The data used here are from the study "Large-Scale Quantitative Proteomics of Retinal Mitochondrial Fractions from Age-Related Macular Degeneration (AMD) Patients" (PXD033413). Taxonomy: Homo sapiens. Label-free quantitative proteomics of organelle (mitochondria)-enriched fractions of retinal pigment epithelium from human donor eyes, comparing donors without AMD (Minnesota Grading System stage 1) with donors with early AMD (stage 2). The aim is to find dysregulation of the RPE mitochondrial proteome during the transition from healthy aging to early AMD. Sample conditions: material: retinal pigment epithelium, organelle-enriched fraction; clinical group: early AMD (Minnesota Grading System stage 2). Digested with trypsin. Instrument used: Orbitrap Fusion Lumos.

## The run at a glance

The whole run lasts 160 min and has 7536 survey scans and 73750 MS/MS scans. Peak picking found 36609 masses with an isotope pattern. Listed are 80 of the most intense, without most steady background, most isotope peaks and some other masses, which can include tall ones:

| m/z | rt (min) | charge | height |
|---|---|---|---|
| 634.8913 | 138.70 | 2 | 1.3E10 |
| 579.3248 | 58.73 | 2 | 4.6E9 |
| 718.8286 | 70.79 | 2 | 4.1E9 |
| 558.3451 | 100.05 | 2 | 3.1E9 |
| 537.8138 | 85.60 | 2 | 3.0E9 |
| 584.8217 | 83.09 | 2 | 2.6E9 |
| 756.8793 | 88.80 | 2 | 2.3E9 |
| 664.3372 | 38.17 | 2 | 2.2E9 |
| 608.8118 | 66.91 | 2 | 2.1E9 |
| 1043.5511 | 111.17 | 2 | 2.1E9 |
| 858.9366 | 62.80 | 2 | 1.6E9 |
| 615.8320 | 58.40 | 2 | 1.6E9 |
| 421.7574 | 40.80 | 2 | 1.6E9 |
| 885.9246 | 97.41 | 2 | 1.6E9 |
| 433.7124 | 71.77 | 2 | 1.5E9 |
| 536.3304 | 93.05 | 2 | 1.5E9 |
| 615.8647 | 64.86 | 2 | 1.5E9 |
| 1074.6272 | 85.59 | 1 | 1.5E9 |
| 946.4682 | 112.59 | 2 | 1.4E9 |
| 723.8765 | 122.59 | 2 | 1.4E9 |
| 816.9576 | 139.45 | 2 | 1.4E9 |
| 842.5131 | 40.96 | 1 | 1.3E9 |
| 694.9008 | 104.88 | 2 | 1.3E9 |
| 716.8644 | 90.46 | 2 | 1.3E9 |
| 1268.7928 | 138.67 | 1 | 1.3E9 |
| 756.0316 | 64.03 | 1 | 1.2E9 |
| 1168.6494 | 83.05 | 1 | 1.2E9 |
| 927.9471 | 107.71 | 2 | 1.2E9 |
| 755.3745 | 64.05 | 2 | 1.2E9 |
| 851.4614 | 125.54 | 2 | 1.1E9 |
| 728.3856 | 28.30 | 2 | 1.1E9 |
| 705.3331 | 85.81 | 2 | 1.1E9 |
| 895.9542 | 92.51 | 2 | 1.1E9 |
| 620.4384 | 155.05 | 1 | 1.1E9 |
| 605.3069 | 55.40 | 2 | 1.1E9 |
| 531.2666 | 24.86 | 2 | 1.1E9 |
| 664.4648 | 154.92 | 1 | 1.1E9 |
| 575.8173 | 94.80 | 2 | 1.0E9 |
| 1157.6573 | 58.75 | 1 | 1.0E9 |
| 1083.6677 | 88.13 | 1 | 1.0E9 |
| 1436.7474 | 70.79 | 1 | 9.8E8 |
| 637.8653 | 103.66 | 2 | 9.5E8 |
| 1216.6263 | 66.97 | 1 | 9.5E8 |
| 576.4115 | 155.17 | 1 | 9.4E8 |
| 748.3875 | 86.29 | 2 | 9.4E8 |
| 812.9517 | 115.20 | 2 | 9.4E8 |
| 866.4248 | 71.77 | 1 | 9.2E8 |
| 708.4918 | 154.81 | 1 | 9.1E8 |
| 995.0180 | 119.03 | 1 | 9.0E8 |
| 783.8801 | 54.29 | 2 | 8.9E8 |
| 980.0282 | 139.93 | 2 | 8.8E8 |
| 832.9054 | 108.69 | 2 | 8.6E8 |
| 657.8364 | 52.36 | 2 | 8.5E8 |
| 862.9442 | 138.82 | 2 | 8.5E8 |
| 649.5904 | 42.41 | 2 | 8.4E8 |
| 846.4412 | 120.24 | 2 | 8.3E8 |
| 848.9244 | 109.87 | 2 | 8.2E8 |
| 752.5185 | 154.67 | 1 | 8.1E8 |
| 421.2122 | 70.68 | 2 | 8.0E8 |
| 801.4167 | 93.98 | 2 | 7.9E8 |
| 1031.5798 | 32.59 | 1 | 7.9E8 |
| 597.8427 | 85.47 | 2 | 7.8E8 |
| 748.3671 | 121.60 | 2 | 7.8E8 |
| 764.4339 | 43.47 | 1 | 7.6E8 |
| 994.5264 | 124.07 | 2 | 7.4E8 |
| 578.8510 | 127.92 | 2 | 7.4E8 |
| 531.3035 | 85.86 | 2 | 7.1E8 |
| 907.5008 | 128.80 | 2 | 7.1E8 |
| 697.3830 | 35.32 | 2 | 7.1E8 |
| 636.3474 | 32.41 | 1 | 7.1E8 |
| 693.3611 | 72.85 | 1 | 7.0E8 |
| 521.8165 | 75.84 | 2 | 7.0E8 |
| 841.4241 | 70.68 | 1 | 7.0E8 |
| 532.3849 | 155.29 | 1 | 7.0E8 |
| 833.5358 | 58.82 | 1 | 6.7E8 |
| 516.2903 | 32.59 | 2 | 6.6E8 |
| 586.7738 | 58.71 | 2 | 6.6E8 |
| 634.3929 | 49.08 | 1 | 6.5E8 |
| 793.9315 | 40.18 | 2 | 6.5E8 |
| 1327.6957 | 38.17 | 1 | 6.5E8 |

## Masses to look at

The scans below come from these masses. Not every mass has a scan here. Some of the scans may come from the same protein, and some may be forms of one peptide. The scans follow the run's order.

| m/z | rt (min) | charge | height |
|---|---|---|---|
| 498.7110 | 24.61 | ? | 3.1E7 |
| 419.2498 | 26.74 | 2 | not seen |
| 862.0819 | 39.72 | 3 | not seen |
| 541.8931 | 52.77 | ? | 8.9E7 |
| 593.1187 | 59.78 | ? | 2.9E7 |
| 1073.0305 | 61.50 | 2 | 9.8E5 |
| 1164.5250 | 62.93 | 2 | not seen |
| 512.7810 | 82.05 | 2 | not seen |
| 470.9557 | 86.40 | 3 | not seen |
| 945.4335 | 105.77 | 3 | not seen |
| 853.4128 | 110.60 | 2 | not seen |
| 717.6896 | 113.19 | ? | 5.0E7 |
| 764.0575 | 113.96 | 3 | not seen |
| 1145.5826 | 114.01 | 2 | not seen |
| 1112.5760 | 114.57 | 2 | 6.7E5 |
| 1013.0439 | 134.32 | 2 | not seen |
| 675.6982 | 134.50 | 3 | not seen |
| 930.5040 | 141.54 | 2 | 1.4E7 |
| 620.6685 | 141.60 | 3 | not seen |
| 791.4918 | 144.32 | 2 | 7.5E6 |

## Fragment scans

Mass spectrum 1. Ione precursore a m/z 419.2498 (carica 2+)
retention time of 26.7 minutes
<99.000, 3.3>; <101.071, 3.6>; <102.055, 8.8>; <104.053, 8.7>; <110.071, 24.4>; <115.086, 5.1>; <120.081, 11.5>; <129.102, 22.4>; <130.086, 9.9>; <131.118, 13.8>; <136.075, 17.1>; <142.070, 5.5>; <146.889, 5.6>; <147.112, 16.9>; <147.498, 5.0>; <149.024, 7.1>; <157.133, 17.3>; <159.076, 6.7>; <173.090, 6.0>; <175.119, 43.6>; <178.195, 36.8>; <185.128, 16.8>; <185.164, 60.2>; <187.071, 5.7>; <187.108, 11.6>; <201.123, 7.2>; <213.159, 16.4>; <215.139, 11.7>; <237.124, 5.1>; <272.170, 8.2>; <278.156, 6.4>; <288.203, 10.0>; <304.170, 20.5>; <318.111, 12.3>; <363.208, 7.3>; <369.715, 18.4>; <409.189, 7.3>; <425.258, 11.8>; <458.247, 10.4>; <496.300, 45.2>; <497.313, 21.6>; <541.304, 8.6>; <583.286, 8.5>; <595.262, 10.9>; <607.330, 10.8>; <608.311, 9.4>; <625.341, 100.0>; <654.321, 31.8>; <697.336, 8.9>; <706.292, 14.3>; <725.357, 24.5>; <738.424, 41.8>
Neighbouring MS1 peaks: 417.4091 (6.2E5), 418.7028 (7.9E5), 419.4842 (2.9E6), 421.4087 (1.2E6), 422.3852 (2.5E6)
Interpreted peaks: 175.119 -> y1 +R, 288.203 -> y2 +L, 425.258 -> y3 +H, 496.300 -> y4 +A, 625.341 -> y5 +E, 738.424 -> y6 +L, 369.715 -> y6^2+, 213.159 -> b2 +VL, 607.330 -> y5-18, 608.311 -> y5-17, 304.170 -> y5-18^2+, 185.164 -> a2, 102.055 -> imm(E), 110.071 -> imm(H)
Candidate peptides: {"VLEAHLR": "99%"}
From: Alpha-mannosidase 2x (MAN2A2, P49641)

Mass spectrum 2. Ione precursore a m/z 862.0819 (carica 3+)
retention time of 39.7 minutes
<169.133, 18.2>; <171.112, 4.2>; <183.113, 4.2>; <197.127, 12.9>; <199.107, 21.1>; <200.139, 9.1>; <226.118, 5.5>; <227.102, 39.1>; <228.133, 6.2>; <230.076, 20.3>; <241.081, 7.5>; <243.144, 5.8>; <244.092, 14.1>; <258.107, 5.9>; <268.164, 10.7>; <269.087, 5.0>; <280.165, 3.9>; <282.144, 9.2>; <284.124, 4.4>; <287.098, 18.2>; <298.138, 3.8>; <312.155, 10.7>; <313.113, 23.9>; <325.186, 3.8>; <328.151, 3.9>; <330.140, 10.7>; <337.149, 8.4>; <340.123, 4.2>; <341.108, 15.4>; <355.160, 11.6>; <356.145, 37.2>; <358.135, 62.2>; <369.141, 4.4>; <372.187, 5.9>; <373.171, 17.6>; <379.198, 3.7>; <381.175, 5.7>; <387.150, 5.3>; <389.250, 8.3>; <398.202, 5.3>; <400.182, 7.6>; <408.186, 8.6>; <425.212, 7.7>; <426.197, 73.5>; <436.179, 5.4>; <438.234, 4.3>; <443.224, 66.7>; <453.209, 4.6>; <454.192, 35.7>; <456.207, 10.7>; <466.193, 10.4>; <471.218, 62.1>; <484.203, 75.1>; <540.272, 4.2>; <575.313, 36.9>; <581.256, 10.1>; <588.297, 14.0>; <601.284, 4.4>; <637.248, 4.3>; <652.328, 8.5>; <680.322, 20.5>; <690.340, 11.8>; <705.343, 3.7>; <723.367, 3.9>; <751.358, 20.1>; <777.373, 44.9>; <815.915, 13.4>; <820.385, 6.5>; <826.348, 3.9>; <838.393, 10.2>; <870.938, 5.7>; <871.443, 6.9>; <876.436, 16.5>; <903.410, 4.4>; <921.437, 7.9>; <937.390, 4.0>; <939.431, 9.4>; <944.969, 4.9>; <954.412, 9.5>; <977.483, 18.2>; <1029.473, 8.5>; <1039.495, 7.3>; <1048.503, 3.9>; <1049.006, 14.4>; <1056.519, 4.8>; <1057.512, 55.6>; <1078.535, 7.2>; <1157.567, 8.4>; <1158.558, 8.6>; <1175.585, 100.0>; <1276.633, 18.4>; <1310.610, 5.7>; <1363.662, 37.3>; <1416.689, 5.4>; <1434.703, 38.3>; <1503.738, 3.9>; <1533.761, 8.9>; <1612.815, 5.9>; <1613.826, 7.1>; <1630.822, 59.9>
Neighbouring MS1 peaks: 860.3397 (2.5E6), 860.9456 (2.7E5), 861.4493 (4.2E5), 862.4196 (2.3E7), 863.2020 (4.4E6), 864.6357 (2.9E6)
Interpreted peaks: 389.250 -> y3 +NKK, 575.313 -> y5 +GE, 690.340 -> y6 +D, 777.373 -> y7 +S, 876.436 -> y8 +V, 977.483 -> y9 +T, 1078.535 -> y10 +T, 1175.585 -> y11 +P, 588.297 -> y11^2+, 1276.633 -> y12 +T, 1363.662 -> y13 +S, 1434.703 -> y14 +A, 1533.761 -> y15 +V, 1630.822 -> y16 +P, 815.915 -> y16^2+, 1057.512 -> y20^2+, 244.092 -> b3 +AGD, 358.135 -> b4 +N, 471.218 -> b5 +I, 826.348 -> b8 +PEE, 954.412 -> b9 +Q, 1157.567 -> y11-18, 1158.558 -> y11-17, 1416.689 -> y14-18, 1612.815 -> y16-18, 870.938 -> y17-18^2+, 1048.503 -> y20-18^2+, 1049.006 -> y20-17^2+, 340.123 -> b4-18, 341.108 -> b4-17, 453.209 -> b5-18, 454.192 -> b5-17, 937.390 -> b9-17, 330.140 -> a4, 443.224 -> a5, 169.133 -> internal-PV-28, 171.112 -> internal-VA, 197.127 -> internal-PV, 199.107 -> internal-TP, 200.139 -> internal-NI-28, 226.118 -> internal-QP, 227.102 -> internal-PE, 228.133 -> internal-NI, 230.076 -> internal-DN, 243.144 -> internal-NK, 258.107 -> internal-EQ, 268.164 -> internal-PVA, 287.098 -> internal-GDN, 325.186 -> internal-NIP, 337.149 -> internal-EQP-18, 355.160 -> internal-EQP, 356.145 -> internal-PEE, 369.141 -> internal-EEQ-18, 372.187 -> internal-ENK, 387.150 -> internal-EEQ, 400.182 -> internal-GDNI, 484.203 -> internal-PEEQ, 581.256 -> internal-PEEQP, 601.284 -> internal-PTTVSD, 680.322 -> internal-PEEQPV, 871.443 -> y17-18^2+ isotope, 1613.826 -> y16-18 isotope
Candidate peptides: {"AGDNIPEEQPVASTPTTVSDGENKK": "99%"}
From: Thioredoxin-related transmembrane protein 2 (TMX2, Q9Y320)

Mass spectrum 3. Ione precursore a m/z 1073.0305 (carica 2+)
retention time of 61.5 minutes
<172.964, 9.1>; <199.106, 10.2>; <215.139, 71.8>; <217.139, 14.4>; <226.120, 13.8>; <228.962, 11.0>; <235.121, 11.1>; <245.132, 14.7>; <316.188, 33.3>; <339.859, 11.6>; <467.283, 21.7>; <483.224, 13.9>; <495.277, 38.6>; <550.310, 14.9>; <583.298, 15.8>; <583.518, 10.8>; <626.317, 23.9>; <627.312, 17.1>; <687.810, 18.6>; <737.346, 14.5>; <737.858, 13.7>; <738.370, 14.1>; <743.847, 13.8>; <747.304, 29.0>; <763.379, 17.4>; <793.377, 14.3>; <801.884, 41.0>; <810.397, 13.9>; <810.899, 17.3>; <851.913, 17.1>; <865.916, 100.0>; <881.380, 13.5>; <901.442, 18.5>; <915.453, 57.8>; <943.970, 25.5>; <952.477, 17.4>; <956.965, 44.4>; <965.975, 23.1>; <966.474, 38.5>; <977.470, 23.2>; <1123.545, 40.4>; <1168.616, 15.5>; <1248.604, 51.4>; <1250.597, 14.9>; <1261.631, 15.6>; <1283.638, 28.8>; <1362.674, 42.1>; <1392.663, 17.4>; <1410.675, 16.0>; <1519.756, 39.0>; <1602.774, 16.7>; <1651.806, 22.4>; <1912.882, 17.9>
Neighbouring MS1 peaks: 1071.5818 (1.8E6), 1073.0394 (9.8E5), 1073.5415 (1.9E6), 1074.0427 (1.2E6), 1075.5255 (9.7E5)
Interpreted peaks: 215.139 -> y2 +PV, 316.188 -> y3 +T, 1168.616 -> y10, 1283.638 -> y11 +D, 1519.756 -> y13 +HV, 245.132 -> b2 +LM, 495.277 -> b4 +LH, 626.317 -> b5 +M, 763.379 -> b6 +H, 977.470 -> b8 +VD, 1248.604 -> b10 +RD, 737.346 -> b12^2+ +PQ, 1602.774 -> b13 +E, 801.884 -> b13^2+, 865.916 -> b14^2+ +Q, 915.453 -> b15^2+ +V, 965.975 -> b16^2+ +T, 793.377 -> b13-17^2+, 956.965 -> b16-18^2+, 217.139 -> a2, 467.283 -> a4, 226.120 -> internal-PQ, 483.224 -> internal-PQEQ, 966.474 -> b16^2+ isotope
Candidate peptides: {"LMLHMHVDRDPQEQVTPV": "99%"}
From: Inositol 1,4,5-trisphosphate-gated calcium channel ITPR1 (ITPR1, Q14643)

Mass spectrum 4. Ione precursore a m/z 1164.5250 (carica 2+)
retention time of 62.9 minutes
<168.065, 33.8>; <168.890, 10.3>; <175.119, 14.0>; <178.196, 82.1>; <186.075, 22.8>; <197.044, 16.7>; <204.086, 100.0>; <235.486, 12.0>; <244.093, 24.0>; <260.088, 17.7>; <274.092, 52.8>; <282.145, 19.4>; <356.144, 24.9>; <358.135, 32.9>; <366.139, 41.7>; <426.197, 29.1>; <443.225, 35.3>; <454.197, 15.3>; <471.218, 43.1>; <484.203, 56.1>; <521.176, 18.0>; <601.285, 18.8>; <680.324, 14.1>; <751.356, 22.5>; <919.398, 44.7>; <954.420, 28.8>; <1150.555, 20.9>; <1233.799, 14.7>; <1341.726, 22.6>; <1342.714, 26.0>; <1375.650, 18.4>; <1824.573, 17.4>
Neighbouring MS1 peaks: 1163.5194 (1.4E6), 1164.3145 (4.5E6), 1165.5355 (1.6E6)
Compared with scan 2, this peptide measures about 256.19 Da lighter. The peaks in common include scan 2's b3, b4, b5 and b9. Moved by the same mass: that scan's y7 to 521.176 (y5 here), y11 to 919.398 (y9 here).
Interpreted peaks: 521.176 -> y5, 919.398 -> y9, 244.093 -> b3 +AGD, 358.135 -> b4 +N, 471.218 -> b5 +I, 954.420 -> b9, 1150.555 -> b11 +PV, 454.197 -> b5-17, 443.225 -> a5, 260.088 -> internal-SDG, 356.144 -> internal-PEE, 484.203 -> internal-PEEQ, 601.285 -> internal-PTTVSD, 680.324 -> internal-PEEQPV
Candidate peptides: {"AGDNIPEEQPVASTPTTVSDGEN": "90%"}
From: Thioredoxin-related transmembrane protein 2 (TMX2, Q9Y320)

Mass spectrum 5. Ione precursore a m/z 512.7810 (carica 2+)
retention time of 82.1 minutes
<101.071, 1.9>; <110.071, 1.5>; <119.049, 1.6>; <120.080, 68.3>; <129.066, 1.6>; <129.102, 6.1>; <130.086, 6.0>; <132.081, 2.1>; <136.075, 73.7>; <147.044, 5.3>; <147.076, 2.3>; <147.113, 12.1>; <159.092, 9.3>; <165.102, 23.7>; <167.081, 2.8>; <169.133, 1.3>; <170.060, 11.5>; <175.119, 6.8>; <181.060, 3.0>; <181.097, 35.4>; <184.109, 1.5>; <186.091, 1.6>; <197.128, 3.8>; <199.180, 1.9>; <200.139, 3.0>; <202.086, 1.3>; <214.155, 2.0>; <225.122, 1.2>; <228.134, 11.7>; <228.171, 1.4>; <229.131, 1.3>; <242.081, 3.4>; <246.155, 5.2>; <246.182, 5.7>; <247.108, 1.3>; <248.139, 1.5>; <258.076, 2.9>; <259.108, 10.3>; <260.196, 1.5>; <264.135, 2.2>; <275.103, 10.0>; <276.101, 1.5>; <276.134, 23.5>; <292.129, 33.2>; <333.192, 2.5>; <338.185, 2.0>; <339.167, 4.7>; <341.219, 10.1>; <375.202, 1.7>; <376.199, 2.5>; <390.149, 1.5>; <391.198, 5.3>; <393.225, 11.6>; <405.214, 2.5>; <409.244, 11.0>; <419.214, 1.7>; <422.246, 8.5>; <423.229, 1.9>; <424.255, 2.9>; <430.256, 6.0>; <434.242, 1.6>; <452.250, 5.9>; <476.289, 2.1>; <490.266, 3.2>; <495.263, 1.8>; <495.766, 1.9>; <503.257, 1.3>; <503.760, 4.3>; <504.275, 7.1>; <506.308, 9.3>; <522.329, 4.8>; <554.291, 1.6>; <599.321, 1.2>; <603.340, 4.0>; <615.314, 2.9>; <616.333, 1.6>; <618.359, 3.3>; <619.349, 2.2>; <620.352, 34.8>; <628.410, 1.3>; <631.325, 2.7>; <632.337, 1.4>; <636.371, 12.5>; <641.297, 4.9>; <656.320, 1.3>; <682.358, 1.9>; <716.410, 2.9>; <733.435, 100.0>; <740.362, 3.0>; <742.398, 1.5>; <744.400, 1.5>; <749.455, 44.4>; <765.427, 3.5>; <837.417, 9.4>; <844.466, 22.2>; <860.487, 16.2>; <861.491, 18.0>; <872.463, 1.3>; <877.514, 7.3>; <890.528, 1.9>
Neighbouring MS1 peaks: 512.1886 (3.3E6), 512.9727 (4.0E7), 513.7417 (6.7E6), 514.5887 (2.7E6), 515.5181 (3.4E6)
Interpreted peaks: 175.119 -> y1 +R, 246.155 -> y2 +A, 393.225 -> y3 +F, 506.308 -> y4 +L, 620.352 -> y5 +N, 733.435 -> y6 +L, 861.491 -> y7 +Q, 292.129 -> b2 +YQ, 405.214 -> b3 +L, 632.337 -> b5 +NL, 229.131 -> y2-17, 376.199 -> y3-17, 716.410 -> y6-17, 844.466 -> y7-17, 275.103 -> b2-17, 615.314 -> b5-17, 264.135 -> a2, 504.275 -> parent-17^2+, 200.139 -> internal-LN-28, 228.134 -> internal-LN, 341.219 -> internal-LNL, 375.202 -> internal-NLF, 101.071 -> imm(Q), 120.080 -> imm(F), 136.075 -> imm(Y)
Candidate peptides: {"YQLNLFAR": "99%"}
From: Inositol 1,4,5-trisphosphate-gated calcium channel ITPR1 (ITPR1, Q14643) (or a close relative)

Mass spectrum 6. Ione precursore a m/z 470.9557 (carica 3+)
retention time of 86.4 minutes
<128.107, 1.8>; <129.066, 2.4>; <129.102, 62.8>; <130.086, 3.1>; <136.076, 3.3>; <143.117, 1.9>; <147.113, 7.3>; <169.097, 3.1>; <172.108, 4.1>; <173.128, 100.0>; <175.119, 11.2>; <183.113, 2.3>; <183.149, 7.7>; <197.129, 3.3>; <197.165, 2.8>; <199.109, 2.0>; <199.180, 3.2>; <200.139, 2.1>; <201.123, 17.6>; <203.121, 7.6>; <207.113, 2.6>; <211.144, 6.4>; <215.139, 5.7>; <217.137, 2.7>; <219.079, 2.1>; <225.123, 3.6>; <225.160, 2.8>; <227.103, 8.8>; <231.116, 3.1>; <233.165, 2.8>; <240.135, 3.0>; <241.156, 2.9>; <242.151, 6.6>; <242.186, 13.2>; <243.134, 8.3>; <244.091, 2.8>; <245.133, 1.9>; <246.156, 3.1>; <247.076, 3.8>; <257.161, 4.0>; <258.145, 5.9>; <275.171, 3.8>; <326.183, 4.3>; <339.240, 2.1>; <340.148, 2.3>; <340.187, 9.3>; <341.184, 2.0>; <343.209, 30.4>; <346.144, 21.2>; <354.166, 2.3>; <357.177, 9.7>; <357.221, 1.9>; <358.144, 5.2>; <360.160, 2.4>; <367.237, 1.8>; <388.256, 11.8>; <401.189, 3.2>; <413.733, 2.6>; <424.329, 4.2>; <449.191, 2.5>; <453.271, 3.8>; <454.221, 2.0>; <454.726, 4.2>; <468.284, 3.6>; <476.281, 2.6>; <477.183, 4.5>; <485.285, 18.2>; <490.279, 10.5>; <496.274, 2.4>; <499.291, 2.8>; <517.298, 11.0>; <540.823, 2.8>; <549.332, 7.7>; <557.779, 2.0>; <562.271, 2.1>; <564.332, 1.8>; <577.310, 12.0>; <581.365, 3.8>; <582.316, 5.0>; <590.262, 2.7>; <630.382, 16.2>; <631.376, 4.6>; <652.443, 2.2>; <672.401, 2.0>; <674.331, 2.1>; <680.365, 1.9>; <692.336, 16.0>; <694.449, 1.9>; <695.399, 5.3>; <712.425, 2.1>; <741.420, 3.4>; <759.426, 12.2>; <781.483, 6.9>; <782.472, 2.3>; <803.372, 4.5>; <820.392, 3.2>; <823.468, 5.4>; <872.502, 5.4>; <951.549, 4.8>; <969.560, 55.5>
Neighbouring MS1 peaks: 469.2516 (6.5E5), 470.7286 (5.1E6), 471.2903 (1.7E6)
Interpreted peaks: 147.113 -> y1 +K, 275.171 -> y2 +Q, 388.256 -> y3 +L, 517.298 -> y4 +E, 630.382 -> y5 +L, 759.426 -> y6 +E, 872.502 -> y7 +L, 969.560 -> y8 +P, 485.285 -> y8^2+, 549.332 -> y9^2+ +K, 201.123 -> b2 +SL, 652.443 -> b6, 781.483 -> b7 +E, 129.102 -> y1-18, 130.086 -> y1-17, 257.161 -> y2-18, 258.145 -> y2-17, 499.291 -> y4-18, 741.420 -> y6-18, 951.549 -> y8-18, 476.281 -> y8-18^2+, 540.823 -> y9-17^2+, 183.113 -> b2-18, 173.128 -> a2, 183.149 -> internal-PL-28, 211.144 -> internal-PL, 215.139 -> internal-LE-28, 225.123 -> internal-LE-18, 242.151 -> internal-LQ, 242.186 -> internal-LK, 243.134 -> internal-LE, 339.240 -> internal-LKP, 340.187 -> internal-PLE, 453.271 -> internal-PLEL, 468.284 -> internal-KPLE, 582.316 -> internal-PLELE, 695.399 -> internal-PLELEL
Candidate peptides: {"SLLKPLELELQK": "99%"}
From: Glucoside xylosyltransferase 1 (GXYLT1, Q4G148)
Likely also present: MVDMLQDSFPAR (3+), giving 175.119 -> y1, 231.116 -> b2, 246.156 -> y2, 343.209 -> y3, 346.144 -> b3, 477.183 -> b4, 490.279 -> y4, 577.310 -> y5, 692.336 -> y6, 820.392 -> y7

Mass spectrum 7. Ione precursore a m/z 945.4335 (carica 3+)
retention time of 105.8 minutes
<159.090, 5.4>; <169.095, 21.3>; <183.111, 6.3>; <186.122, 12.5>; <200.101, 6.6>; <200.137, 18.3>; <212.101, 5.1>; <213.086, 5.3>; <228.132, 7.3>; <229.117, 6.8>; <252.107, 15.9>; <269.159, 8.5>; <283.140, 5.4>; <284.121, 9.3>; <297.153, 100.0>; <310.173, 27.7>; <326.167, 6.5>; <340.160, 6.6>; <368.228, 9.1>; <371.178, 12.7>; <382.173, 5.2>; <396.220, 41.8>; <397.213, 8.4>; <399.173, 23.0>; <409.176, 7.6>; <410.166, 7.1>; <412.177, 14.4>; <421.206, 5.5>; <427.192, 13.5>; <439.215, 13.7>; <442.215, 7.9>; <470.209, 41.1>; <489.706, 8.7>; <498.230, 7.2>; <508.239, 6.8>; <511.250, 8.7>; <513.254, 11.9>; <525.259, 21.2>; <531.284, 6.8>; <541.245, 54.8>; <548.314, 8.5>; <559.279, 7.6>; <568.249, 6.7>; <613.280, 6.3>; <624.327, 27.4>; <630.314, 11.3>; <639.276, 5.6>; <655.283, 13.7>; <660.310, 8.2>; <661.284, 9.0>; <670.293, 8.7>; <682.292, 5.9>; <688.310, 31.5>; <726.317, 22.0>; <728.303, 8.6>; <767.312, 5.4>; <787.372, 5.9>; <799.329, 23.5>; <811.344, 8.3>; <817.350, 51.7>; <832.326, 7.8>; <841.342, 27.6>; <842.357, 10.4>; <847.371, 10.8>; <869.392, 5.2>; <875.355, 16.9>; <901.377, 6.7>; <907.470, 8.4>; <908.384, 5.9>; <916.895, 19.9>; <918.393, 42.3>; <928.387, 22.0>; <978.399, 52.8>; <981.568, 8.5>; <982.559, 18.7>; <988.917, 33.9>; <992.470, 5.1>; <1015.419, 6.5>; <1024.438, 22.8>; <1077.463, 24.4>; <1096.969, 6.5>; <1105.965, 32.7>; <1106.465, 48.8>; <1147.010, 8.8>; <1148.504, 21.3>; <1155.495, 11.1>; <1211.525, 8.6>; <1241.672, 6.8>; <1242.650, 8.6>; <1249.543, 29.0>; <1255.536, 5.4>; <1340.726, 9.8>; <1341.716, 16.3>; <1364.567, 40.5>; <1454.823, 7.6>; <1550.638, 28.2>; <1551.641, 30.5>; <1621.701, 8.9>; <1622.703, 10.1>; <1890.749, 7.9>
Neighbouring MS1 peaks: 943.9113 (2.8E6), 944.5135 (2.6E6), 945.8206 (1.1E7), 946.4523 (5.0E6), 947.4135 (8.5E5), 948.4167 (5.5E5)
Interpreted peaks: 310.173 -> y2 +YK, 439.215 -> y3 +E, 568.249 -> y4 +E, 655.283 -> y5 +S, 726.317 -> y6 +A, 841.342 -> y7 +D, 978.399 -> y8 +H, 489.706 -> y8^2+, 1077.463 -> y9 +V, 1148.504 -> y10 +A, 1249.543 -> y11 +T, 1364.567 -> y12 +D, 1550.638 -> y13 +W, 1621.701 -> y14 +A, 811.344 -> y14^2+, 916.895 -> y16^2+ +PN, 988.917 -> y18^2+ +SG, 1024.438 -> y19^2+ +A, 1105.965 -> y20^2+ +Y, 1155.495 -> y21^2+ +V, 869.392 -> y24^3+ +PAQ, 229.117 -> b2 +LD, 326.167 -> b3 +P, 397.213 -> b4 +A, 525.259 -> b5 +Q, 624.327 -> b6 +V, 787.372 -> b7 +Y, 421.206 -> y3-18, 412.177 -> y7-18^2+, 767.312 -> y13-17^2+, 908.384 -> y16-17^2+, 1015.419 -> y19-18^2+, 1096.969 -> y20-18^2+, 1147.010 -> y21-17^2+, 508.239 -> b5-17, 284.121 -> internal-DPA, 297.153 -> internal-PAQ, 396.220 -> internal-PAQV, 559.279 -> internal-PAQVY, 630.314 -> internal-PAQVYA, 159.090 -> imm(W), 1106.465 -> y20^2+ isotope, 1551.641 -> y13 isotope, 1622.703 -> y14 isotope
Candidate peptides: {"LDPAQVYASGPNAWDTAVHDASEEYK": "99%"}
From: Transmembrane protein 222 (TMEM222, Q9H0R3)

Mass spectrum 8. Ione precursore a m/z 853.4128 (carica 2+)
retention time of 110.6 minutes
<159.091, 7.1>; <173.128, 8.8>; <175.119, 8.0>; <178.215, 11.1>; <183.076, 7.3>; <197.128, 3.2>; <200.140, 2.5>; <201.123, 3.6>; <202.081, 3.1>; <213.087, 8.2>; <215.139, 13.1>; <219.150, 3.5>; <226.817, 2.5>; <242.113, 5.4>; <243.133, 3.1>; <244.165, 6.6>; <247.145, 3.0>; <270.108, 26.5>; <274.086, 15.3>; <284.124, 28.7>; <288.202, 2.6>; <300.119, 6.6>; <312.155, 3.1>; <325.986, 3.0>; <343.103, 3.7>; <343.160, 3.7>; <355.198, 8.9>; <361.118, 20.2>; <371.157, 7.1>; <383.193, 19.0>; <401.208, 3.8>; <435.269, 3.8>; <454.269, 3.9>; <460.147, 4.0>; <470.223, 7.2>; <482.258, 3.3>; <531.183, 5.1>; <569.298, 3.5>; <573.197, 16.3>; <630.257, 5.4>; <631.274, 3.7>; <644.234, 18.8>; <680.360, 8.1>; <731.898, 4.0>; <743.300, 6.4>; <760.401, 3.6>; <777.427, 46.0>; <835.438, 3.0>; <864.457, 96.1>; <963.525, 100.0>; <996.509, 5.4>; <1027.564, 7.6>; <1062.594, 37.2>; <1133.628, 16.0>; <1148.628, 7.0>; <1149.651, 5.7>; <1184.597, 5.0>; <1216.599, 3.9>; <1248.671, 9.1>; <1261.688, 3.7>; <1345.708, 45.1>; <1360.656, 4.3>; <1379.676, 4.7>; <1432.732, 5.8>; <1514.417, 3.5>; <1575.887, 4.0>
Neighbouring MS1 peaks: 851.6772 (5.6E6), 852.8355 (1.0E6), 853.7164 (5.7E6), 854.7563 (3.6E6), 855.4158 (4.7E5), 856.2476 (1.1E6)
Interpreted peaks: 175.119 -> y1 +R, 288.202 -> y2 +L, 435.269 -> y3 +F, 777.427 -> y7, 864.457 -> y8 +S, 963.525 -> y9 +V, 1062.594 -> y10 +V, 1133.628 -> y11 +A, 1248.671 -> y12 +D, 1345.708 -> y13 +P, 1432.732 -> y14 +S, 274.086 -> b2 +(+42.01)-AC(+57.02), 361.118 -> b3 +S, 573.197 -> b5 +PD, 644.234 -> b6 +A, 743.300 -> b7 +V, 760.401 -> y7-17, 343.103 -> b3-18, 213.087 -> internal-PD, 284.124 -> internal-PDA, 300.119 -> internal-SPD, 343.160 -> internal-PSSA, 371.157 -> internal-SPDA, 383.193 -> internal-PDAV, 460.147 -> internal-C(+57.02)SPD, 482.258 -> internal-PDAVV
Candidate peptides: {"(+42.01)-AC(+57.02)SPDAVVSPSSAFLR": "99%"}
From: Isoform 2 of Phosphorylase b kinase regulatory subunit beta (PHKB, Q93100-2)

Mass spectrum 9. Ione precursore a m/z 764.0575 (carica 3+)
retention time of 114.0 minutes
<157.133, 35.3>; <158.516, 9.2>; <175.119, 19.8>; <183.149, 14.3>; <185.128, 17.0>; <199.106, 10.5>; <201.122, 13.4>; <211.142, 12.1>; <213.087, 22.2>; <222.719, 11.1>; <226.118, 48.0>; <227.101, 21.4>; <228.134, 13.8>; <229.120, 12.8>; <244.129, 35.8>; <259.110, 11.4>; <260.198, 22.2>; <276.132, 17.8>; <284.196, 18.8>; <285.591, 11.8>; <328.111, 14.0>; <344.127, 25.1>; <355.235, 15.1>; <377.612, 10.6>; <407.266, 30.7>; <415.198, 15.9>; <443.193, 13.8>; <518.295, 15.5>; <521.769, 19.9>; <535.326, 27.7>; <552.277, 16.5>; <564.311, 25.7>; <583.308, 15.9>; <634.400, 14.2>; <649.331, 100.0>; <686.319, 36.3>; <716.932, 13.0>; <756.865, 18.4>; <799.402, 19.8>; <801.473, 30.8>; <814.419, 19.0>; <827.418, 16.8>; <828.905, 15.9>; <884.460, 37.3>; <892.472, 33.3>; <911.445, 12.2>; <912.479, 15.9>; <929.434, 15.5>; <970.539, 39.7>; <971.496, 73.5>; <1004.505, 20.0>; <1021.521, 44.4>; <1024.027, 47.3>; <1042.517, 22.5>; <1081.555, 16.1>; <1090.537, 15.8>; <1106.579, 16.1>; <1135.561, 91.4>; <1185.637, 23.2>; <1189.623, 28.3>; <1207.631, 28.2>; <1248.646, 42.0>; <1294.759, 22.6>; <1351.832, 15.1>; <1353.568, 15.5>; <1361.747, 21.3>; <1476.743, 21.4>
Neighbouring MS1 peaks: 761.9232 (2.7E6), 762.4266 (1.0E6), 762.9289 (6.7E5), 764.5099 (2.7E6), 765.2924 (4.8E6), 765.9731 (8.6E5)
Interpreted peaks: 260.198 -> y2 +LK, 407.266 -> y3 +F, 535.326 -> y4 +Q, 634.400 -> y5 +V, 892.472 -> y7 +EE, 1021.521 -> y8 +E, 1135.561 -> y9 +N, 1248.646 -> y10 +I, 1361.747 -> y11 +I, 1476.743 -> y12 +D, 1024.027 -> y17^2+, 1081.555 -> y18^2+ +D, 244.129 -> b2 +KD, 686.319 -> b6, 814.419 -> b7 +K, 929.434 -> b8 +D, 1042.517 -> b9 +I, 521.769 -> b9^2+, 828.905 -> b14^2+, 518.295 -> y4-17, 1004.505 -> y8-17, 226.118 -> b2-18, 227.101 -> b2-17, 911.445 -> b8-18, 201.122 -> internal-DI-28, 213.087 -> internal-DP, 228.134 -> internal-IN, 229.120 -> internal-DI, 276.132 -> internal-QF, 344.127 -> internal-PDM
Candidate peptides: {"KDPDMVKDIINEEEVQFLK": "99%"}
From: Alanine--tRNA ligase, cytoplasmic (AARS1, P49588)
Likely also present: ALVAIGTHDLDTLSGPFTYTAK (3+), giving 185.128 -> b2, 284.196 -> b3, 355.235 -> b4, 583.308 -> y5, 1207.631 -> b12

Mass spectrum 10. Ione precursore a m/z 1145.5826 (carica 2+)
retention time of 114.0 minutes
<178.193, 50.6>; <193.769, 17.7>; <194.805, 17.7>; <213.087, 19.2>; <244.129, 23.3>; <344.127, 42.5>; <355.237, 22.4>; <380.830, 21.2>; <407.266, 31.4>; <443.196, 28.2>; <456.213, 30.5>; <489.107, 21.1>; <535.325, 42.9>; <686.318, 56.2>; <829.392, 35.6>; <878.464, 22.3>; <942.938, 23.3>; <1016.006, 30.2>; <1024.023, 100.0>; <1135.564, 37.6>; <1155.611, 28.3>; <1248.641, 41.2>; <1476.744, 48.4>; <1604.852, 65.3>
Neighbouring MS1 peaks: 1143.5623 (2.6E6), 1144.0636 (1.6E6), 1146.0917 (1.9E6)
Same neutral mass as scan 9, at another charge and at about the same time. Recurring here: that scan's b2, b6, y3, y4, y9, y10, y12 and y17^2+.
Interpreted peaks: 407.266 -> y3 +FLK, 535.325 -> y4 +Q, 1135.564 -> y9, 1248.641 -> y10 +I, 1476.744 -> y12 +DI, 1604.852 -> y13 +K, 1024.023 -> y17^2+, 244.129 -> b2 +KD, 456.213 -> b4 +PD, 686.318 -> b6 +MV, 1155.611 -> b10, 213.087 -> internal-DP, 344.127 -> internal-PDM, 443.196 -> internal-PDMV
Candidate peptides: {"KDPDMVKDIINEEEVQFLK": "99%"}
From: Alanine--tRNA ligase, cytoplasmic (AARS1, P49588)

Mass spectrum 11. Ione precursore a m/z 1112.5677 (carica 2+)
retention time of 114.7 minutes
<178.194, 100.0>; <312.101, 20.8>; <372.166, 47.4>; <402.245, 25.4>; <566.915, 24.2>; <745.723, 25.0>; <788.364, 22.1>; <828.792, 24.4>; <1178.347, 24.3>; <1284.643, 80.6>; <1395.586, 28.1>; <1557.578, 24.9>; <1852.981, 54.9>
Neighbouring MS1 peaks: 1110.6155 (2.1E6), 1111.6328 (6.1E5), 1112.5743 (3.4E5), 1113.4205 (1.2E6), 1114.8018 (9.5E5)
Interpreted peaks: 402.245 -> y3 +NLR, 1284.643 -> y10, 1852.981 -> y16, 372.166 -> b3 +SFH
Candidate peptides: {"SFHPLASSLPC(+57.02)DFHLLNLR": "60%"}
From: Alpha-mannosidase 2x (MAN2A2, P49641), if the peptide is right

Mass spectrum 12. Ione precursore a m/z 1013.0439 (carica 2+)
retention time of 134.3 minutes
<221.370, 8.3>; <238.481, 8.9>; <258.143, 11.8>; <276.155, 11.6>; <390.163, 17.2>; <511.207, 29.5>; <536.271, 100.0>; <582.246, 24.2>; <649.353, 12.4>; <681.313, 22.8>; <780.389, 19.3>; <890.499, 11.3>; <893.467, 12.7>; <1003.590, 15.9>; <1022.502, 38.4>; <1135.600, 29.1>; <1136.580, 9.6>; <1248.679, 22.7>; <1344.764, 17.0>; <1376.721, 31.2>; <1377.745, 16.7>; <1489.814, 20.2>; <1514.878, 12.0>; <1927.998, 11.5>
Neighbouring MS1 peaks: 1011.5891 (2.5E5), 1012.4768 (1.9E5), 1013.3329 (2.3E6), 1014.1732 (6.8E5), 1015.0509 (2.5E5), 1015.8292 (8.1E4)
Interpreted peaks: 276.155 -> y2 +EK, 536.271 -> y4 +PY, 649.353 -> y5 +I, 890.499 -> y7 +LQ, 1003.590 -> y8 +L, 1344.764 -> y11 +VLE, 1514.878 -> y13 +AV, 511.207 -> b5, 582.246 -> b6 +A, 681.313 -> b7 +V, 780.389 -> b8 +V, 893.467 -> b9 +L, 1022.502 -> b10 +E, 1135.600 -> b11 +L, 1248.679 -> b12 +L, 1376.721 -> b13 +Q, 1489.814 -> b14 +I, 258.143 -> y2-18, 390.163 -> internal-PYE
Candidate peptides: {"NMGAHAVVLELLQIPYEK": "99%"}
From: Inositol 1,4,5-trisphosphate-gated calcium channel ITPR1 (ITPR1, Q14643)

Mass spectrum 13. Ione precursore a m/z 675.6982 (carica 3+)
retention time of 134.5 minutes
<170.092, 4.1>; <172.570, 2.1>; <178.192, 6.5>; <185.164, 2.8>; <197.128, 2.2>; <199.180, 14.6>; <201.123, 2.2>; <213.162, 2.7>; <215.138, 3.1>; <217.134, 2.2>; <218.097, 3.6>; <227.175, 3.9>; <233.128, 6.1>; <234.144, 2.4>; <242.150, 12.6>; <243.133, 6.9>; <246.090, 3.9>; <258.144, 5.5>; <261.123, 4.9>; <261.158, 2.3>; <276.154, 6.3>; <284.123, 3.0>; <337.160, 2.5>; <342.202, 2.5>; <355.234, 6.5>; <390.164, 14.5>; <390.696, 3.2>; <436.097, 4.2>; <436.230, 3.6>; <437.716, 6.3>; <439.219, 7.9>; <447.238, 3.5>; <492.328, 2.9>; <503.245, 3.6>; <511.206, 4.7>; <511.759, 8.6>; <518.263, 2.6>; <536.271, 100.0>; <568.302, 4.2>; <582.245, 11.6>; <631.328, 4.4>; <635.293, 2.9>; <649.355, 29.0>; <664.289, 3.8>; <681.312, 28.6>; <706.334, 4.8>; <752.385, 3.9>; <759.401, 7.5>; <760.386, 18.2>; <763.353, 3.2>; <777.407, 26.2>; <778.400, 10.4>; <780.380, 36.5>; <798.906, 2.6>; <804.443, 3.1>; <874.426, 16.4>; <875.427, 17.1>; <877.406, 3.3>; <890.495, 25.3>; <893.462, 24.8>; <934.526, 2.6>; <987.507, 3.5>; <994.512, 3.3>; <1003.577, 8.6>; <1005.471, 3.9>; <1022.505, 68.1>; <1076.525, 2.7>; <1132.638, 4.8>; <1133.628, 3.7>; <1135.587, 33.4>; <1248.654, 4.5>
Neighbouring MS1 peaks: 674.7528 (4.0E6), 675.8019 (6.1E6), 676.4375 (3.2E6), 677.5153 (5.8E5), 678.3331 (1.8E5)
Same neutral mass as scan 12, at another charge and at about the same time. Recurring here: that scan's b9, b10, b11, y2, y4, y5, y7 and y8.
Interpreted peaks: 276.154 -> y2 +EK, 439.219 -> y3 +Y, 536.271 -> y4 +P, 649.355 -> y5 +I, 777.407 -> y6 +Q, 890.495 -> y7 +L, 1003.577 -> y8 +L, 1132.638 -> y9 +E, 246.090 -> b2 +NM, 511.206 -> b5 +GAH, 582.245 -> b6 +A, 681.312 -> b7 +V, 780.380 -> b8 +V, 390.696 -> b8^2+, 893.462 -> b9 +L, 447.238 -> b9^2+, 1022.505 -> b10 +E, 511.759 -> b10^2+, 1135.587 -> b11 +L, 568.302 -> b11^2+, 258.144 -> y2-18, 518.263 -> y4-18, 759.401 -> y6-18, 760.386 -> y6-17, 664.289 -> b7-17, 763.353 -> b8-17, 1005.471 -> b10-17, 503.245 -> b10-17^2+, 218.097 -> a2, 752.385 -> a8, 994.512 -> a10, 199.180 -> internal-LL-28, 215.138 -> internal-LE-28, 227.175 -> internal-LL, 233.128 -> internal-PY-28, 242.150 -> internal-LQ, 243.133 -> internal-LE, 261.123 -> internal-PY, 337.160 -> internal-GAHA, 342.202 -> internal-VLE, 355.234 -> internal-LLQ, 390.164 -> internal-PYE
Candidate peptides: {"NMGAHAVVLELLQIPYEK": "99%"}
From: Inositol 1,4,5-trisphosphate-gated calcium channel ITPR1 (ITPR1, Q14643)

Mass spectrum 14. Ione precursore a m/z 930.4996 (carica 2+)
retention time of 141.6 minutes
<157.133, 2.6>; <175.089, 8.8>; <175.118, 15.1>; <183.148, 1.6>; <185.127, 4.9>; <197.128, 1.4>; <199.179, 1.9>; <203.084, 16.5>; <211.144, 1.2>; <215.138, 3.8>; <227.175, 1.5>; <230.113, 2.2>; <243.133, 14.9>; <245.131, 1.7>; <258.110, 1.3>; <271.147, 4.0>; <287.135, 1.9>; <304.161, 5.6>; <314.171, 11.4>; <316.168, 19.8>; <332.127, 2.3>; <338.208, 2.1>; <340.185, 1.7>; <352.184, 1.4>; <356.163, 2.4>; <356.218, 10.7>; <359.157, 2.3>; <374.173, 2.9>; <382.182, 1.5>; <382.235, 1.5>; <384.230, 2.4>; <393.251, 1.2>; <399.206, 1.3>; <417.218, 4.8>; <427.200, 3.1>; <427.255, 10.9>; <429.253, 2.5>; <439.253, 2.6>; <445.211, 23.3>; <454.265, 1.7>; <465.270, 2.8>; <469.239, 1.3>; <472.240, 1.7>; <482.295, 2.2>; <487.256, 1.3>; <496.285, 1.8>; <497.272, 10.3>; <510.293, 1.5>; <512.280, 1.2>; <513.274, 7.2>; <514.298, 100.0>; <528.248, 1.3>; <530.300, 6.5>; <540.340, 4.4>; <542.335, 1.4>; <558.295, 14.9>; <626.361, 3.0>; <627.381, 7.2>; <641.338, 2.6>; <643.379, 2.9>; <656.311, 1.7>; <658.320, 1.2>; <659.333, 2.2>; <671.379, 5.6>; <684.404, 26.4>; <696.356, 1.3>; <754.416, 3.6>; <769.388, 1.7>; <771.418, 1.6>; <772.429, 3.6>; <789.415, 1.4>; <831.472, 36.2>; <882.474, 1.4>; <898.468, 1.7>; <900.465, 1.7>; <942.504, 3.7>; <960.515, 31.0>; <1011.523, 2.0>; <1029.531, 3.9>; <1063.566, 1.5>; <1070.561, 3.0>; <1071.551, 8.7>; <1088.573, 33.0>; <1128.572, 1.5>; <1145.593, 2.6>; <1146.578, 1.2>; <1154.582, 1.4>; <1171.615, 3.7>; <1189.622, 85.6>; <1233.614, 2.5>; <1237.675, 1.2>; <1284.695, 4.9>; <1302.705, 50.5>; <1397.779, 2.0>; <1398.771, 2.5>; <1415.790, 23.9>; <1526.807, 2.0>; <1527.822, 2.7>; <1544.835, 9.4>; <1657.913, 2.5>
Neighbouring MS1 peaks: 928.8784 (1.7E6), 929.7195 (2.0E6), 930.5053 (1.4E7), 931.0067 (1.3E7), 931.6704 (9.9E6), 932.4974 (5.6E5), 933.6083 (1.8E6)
Interpreted peaks: 175.118 -> y1 +R, 304.161 -> y2 +E, 514.298 -> y4 +PI, 627.381 -> y5 +I, 684.404 -> y6 +G, 831.472 -> y7 +F, 960.515 -> y8 +E, 1088.573 -> y9 +Q, 1189.622 -> y10 +T, 1302.705 -> y11 +L, 1415.790 -> y12 +L, 1544.835 -> y13 +E, 1657.913 -> y14 +L, 203.084 -> b2 +MA, 316.168 -> b3 +L, 445.211 -> b4 +E, 558.295 -> b5 +L, 671.379 -> b6 +L, 772.429 -> b7 +T, 1029.531 -> b9 +QE, 1233.614 -> b11 +FG, 287.135 -> y2-17, 496.285 -> y4-18, 497.272 -> y4-17, 942.504 -> y8-18, 1070.561 -> y9-18, 1071.551 -> y9-17, 1171.615 -> y10-18, 1284.695 -> y11-18, 1397.779 -> y12-18, 1398.771 -> y12-17, 1526.807 -> y13-18, 427.200 -> b4-18, 754.416 -> b7-18, 882.474 -> b8-18, 1011.523 -> b9-18, 175.089 -> a2, 417.218 -> a4, 530.300 -> a5, 157.133 -> internal-AL-28, 183.148 -> internal-IP-28, 185.127 -> internal-AL, 197.128 -> internal-LT-18, 199.179 -> internal-LL-28, 211.144 -> internal-IP, 215.138 -> internal-LT, 227.175 -> internal-LL, 230.113 -> internal-TQ, 243.133 -> internal-LE, 258.110 -> internal-QE, 314.171 -> internal-ALE, 338.208 -> internal-LEL-18, 340.185 -> internal-PIE, 356.218 -> internal-LEL, 359.157 -> internal-TQE, 427.255 -> internal-ALEL, 472.240 -> internal-LTQE, 1527.822 -> y13-18 isotope
Candidate peptides: {"MALELLTQEFGIPIER": "99%"}
From: Alanine--tRNA ligase, cytoplasmic (AARS1, P49588)

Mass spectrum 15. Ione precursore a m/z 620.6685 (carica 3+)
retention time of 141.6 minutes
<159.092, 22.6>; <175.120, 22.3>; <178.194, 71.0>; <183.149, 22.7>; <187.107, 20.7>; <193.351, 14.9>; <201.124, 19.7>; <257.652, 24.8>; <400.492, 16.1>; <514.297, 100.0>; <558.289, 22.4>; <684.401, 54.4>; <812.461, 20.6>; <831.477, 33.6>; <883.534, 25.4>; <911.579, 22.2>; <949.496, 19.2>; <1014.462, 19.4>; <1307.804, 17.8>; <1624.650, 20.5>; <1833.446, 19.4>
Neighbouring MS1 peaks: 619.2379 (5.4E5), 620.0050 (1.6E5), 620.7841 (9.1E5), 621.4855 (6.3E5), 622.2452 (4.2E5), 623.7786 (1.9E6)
The same neutral mass as scan 14, in a different charge state and at about the same time. The peaks in common include that scan's b5, y1, y4, y6 and y7.
Interpreted peaks: 175.120 -> y1 +R, 514.297 -> y4 +PIE, 257.652 -> y4^2+, 684.401 -> y6 +GI, 831.477 -> y7 +F, 558.289 -> b5
Candidate peptides: {"MALELLTQEFGIPIER": "90%"}
From: Alanine--tRNA ligase, cytoplasmic (AARS1, P49588)

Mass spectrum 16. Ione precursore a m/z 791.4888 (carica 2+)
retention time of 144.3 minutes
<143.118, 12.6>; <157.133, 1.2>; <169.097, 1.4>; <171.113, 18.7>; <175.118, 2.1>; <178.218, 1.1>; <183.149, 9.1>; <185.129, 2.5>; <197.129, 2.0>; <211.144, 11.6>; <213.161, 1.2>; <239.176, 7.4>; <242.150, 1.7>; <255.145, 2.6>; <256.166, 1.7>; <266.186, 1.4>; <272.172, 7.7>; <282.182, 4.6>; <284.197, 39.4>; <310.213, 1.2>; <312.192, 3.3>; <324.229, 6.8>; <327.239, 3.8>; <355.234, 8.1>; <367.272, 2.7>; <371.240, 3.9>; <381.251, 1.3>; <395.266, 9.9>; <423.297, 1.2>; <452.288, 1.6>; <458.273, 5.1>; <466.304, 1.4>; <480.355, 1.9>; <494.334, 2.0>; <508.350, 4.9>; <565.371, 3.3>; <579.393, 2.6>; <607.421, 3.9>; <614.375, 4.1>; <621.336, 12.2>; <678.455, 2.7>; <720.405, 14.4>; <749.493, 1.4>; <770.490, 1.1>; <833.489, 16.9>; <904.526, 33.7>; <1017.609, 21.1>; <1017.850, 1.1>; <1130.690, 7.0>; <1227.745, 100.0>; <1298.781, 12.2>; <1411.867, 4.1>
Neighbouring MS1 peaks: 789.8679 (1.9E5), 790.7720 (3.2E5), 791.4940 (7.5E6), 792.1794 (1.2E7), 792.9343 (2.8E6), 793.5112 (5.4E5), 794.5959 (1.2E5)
Interpreted peaks: 175.118 -> y1 +R, 272.172 -> y2 +P, 371.240 -> y3 +V, 458.273 -> y4 +S, 621.336 -> y5 +Y, 720.405 -> y6 +V, 833.489 -> y7 +L, 904.526 -> y8 +A, 1017.609 -> y9 +I, 1130.690 -> y10 +L, 1227.745 -> y11 +P, 614.375 -> y11^2+, 1298.781 -> y12 +A, 1411.867 -> y13 +L, 171.113 -> b2 +AV, 284.197 -> b3 +L, 355.234 -> b4 +A, 452.288 -> b5 +P, 565.371 -> b6 +L, 678.455 -> b7 +I, 749.493 -> b8 +A, 255.145 -> y2-17, 266.186 -> b3-18, 143.118 -> a2, 327.239 -> a4, 157.133 -> internal-LA-28, 169.097 -> internal-AP, 183.149 -> internal-PL-28, 185.129 -> internal-LA, 197.129 -> internal-VP, 211.144 -> internal-PL, 213.161 -> internal-VL, 282.182 -> internal-LAP, 324.229 -> internal-PLI, 381.251 -> internal-VLAP, 395.266 -> internal-LAPL, 508.350 -> internal-PLIAL, 607.421 -> internal-PLIALV
Candidate peptides: {"AVLAPLIALVYSVPR": "99%"}
From: Thioredoxin-related transmembrane protein 2 (TMX2, Q9Y320)

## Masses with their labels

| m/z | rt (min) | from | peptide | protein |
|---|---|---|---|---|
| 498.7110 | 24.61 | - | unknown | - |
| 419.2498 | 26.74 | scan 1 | VLEAHLR | MAN2A2 |
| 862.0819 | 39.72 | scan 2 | AGDNIPEEQPVASTPTTVSDGENKK | TMX2 |
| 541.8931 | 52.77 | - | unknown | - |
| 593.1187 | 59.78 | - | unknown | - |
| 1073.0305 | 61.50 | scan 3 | LMLHMHVDRDPQEQVTPV | ITPR1 |
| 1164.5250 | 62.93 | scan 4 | AGDNIPEEQPVASTPTTVSDGEN | TMX2 |
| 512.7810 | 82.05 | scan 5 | YQLNLFAR | ITPR1 (or a close relative) |
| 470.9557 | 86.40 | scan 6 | SLLKPLELELQK | GXYLT1 |
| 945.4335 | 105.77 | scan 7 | LDPAQVYASGPNAWDTAVHDASEEYK | TMEM222 |
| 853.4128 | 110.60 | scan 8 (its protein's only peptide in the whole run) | (+42.01)-AC(+57.02)SPDAVVSPSSAFLR | PHKB (rests on one peptide) |
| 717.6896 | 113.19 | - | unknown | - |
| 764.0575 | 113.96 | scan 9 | KDPDMVKDIINEEEVQFLK | AARS1 |
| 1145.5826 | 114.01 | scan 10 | KDPDMVKDIINEEEVQFLK | AARS1 |
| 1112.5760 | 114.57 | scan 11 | SFHPLASSLPC(+57.02)DFHLLNLR (uncertain) | MAN2A2, if the peptide is right |
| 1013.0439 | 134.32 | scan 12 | NMGAHAVVLELLQIPYEK | ITPR1 |
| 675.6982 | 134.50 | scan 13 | NMGAHAVVLELLQIPYEK | ITPR1 |
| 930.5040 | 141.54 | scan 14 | MALELLTQEFGIPIER | AARS1 |
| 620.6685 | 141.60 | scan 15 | MALELLTQEFGIPIER | AARS1 |
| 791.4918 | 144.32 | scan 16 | AVLAPLIALVYSVPR | TMX2 |

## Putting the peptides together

- Scans 2, 4 and 16: 3 peptides of Thioredoxin-related transmembrane protein 2 (TMX2, Q9Y320). These scans cover residues 2-16 and 270-294 of its 296 residues.
- Scans 3, 5, 12 and 13: 3 peptides of Inositol 1,4,5-trisphosphate-gated calcium channel ITPR1 (ITPR1, Q14643). These scans cover residues 736-743, 785-802 and 1217-1234 of its 2758 residues. 1 of the peptides could also come from a close relative.
- Scans 9, 10, 14 and 15: 2 peptides of Alanine--tRNA ligase, cytoplasmic (AARS1, P49588). These scans cover residues 117-132 and 366-384 of its 968 residues.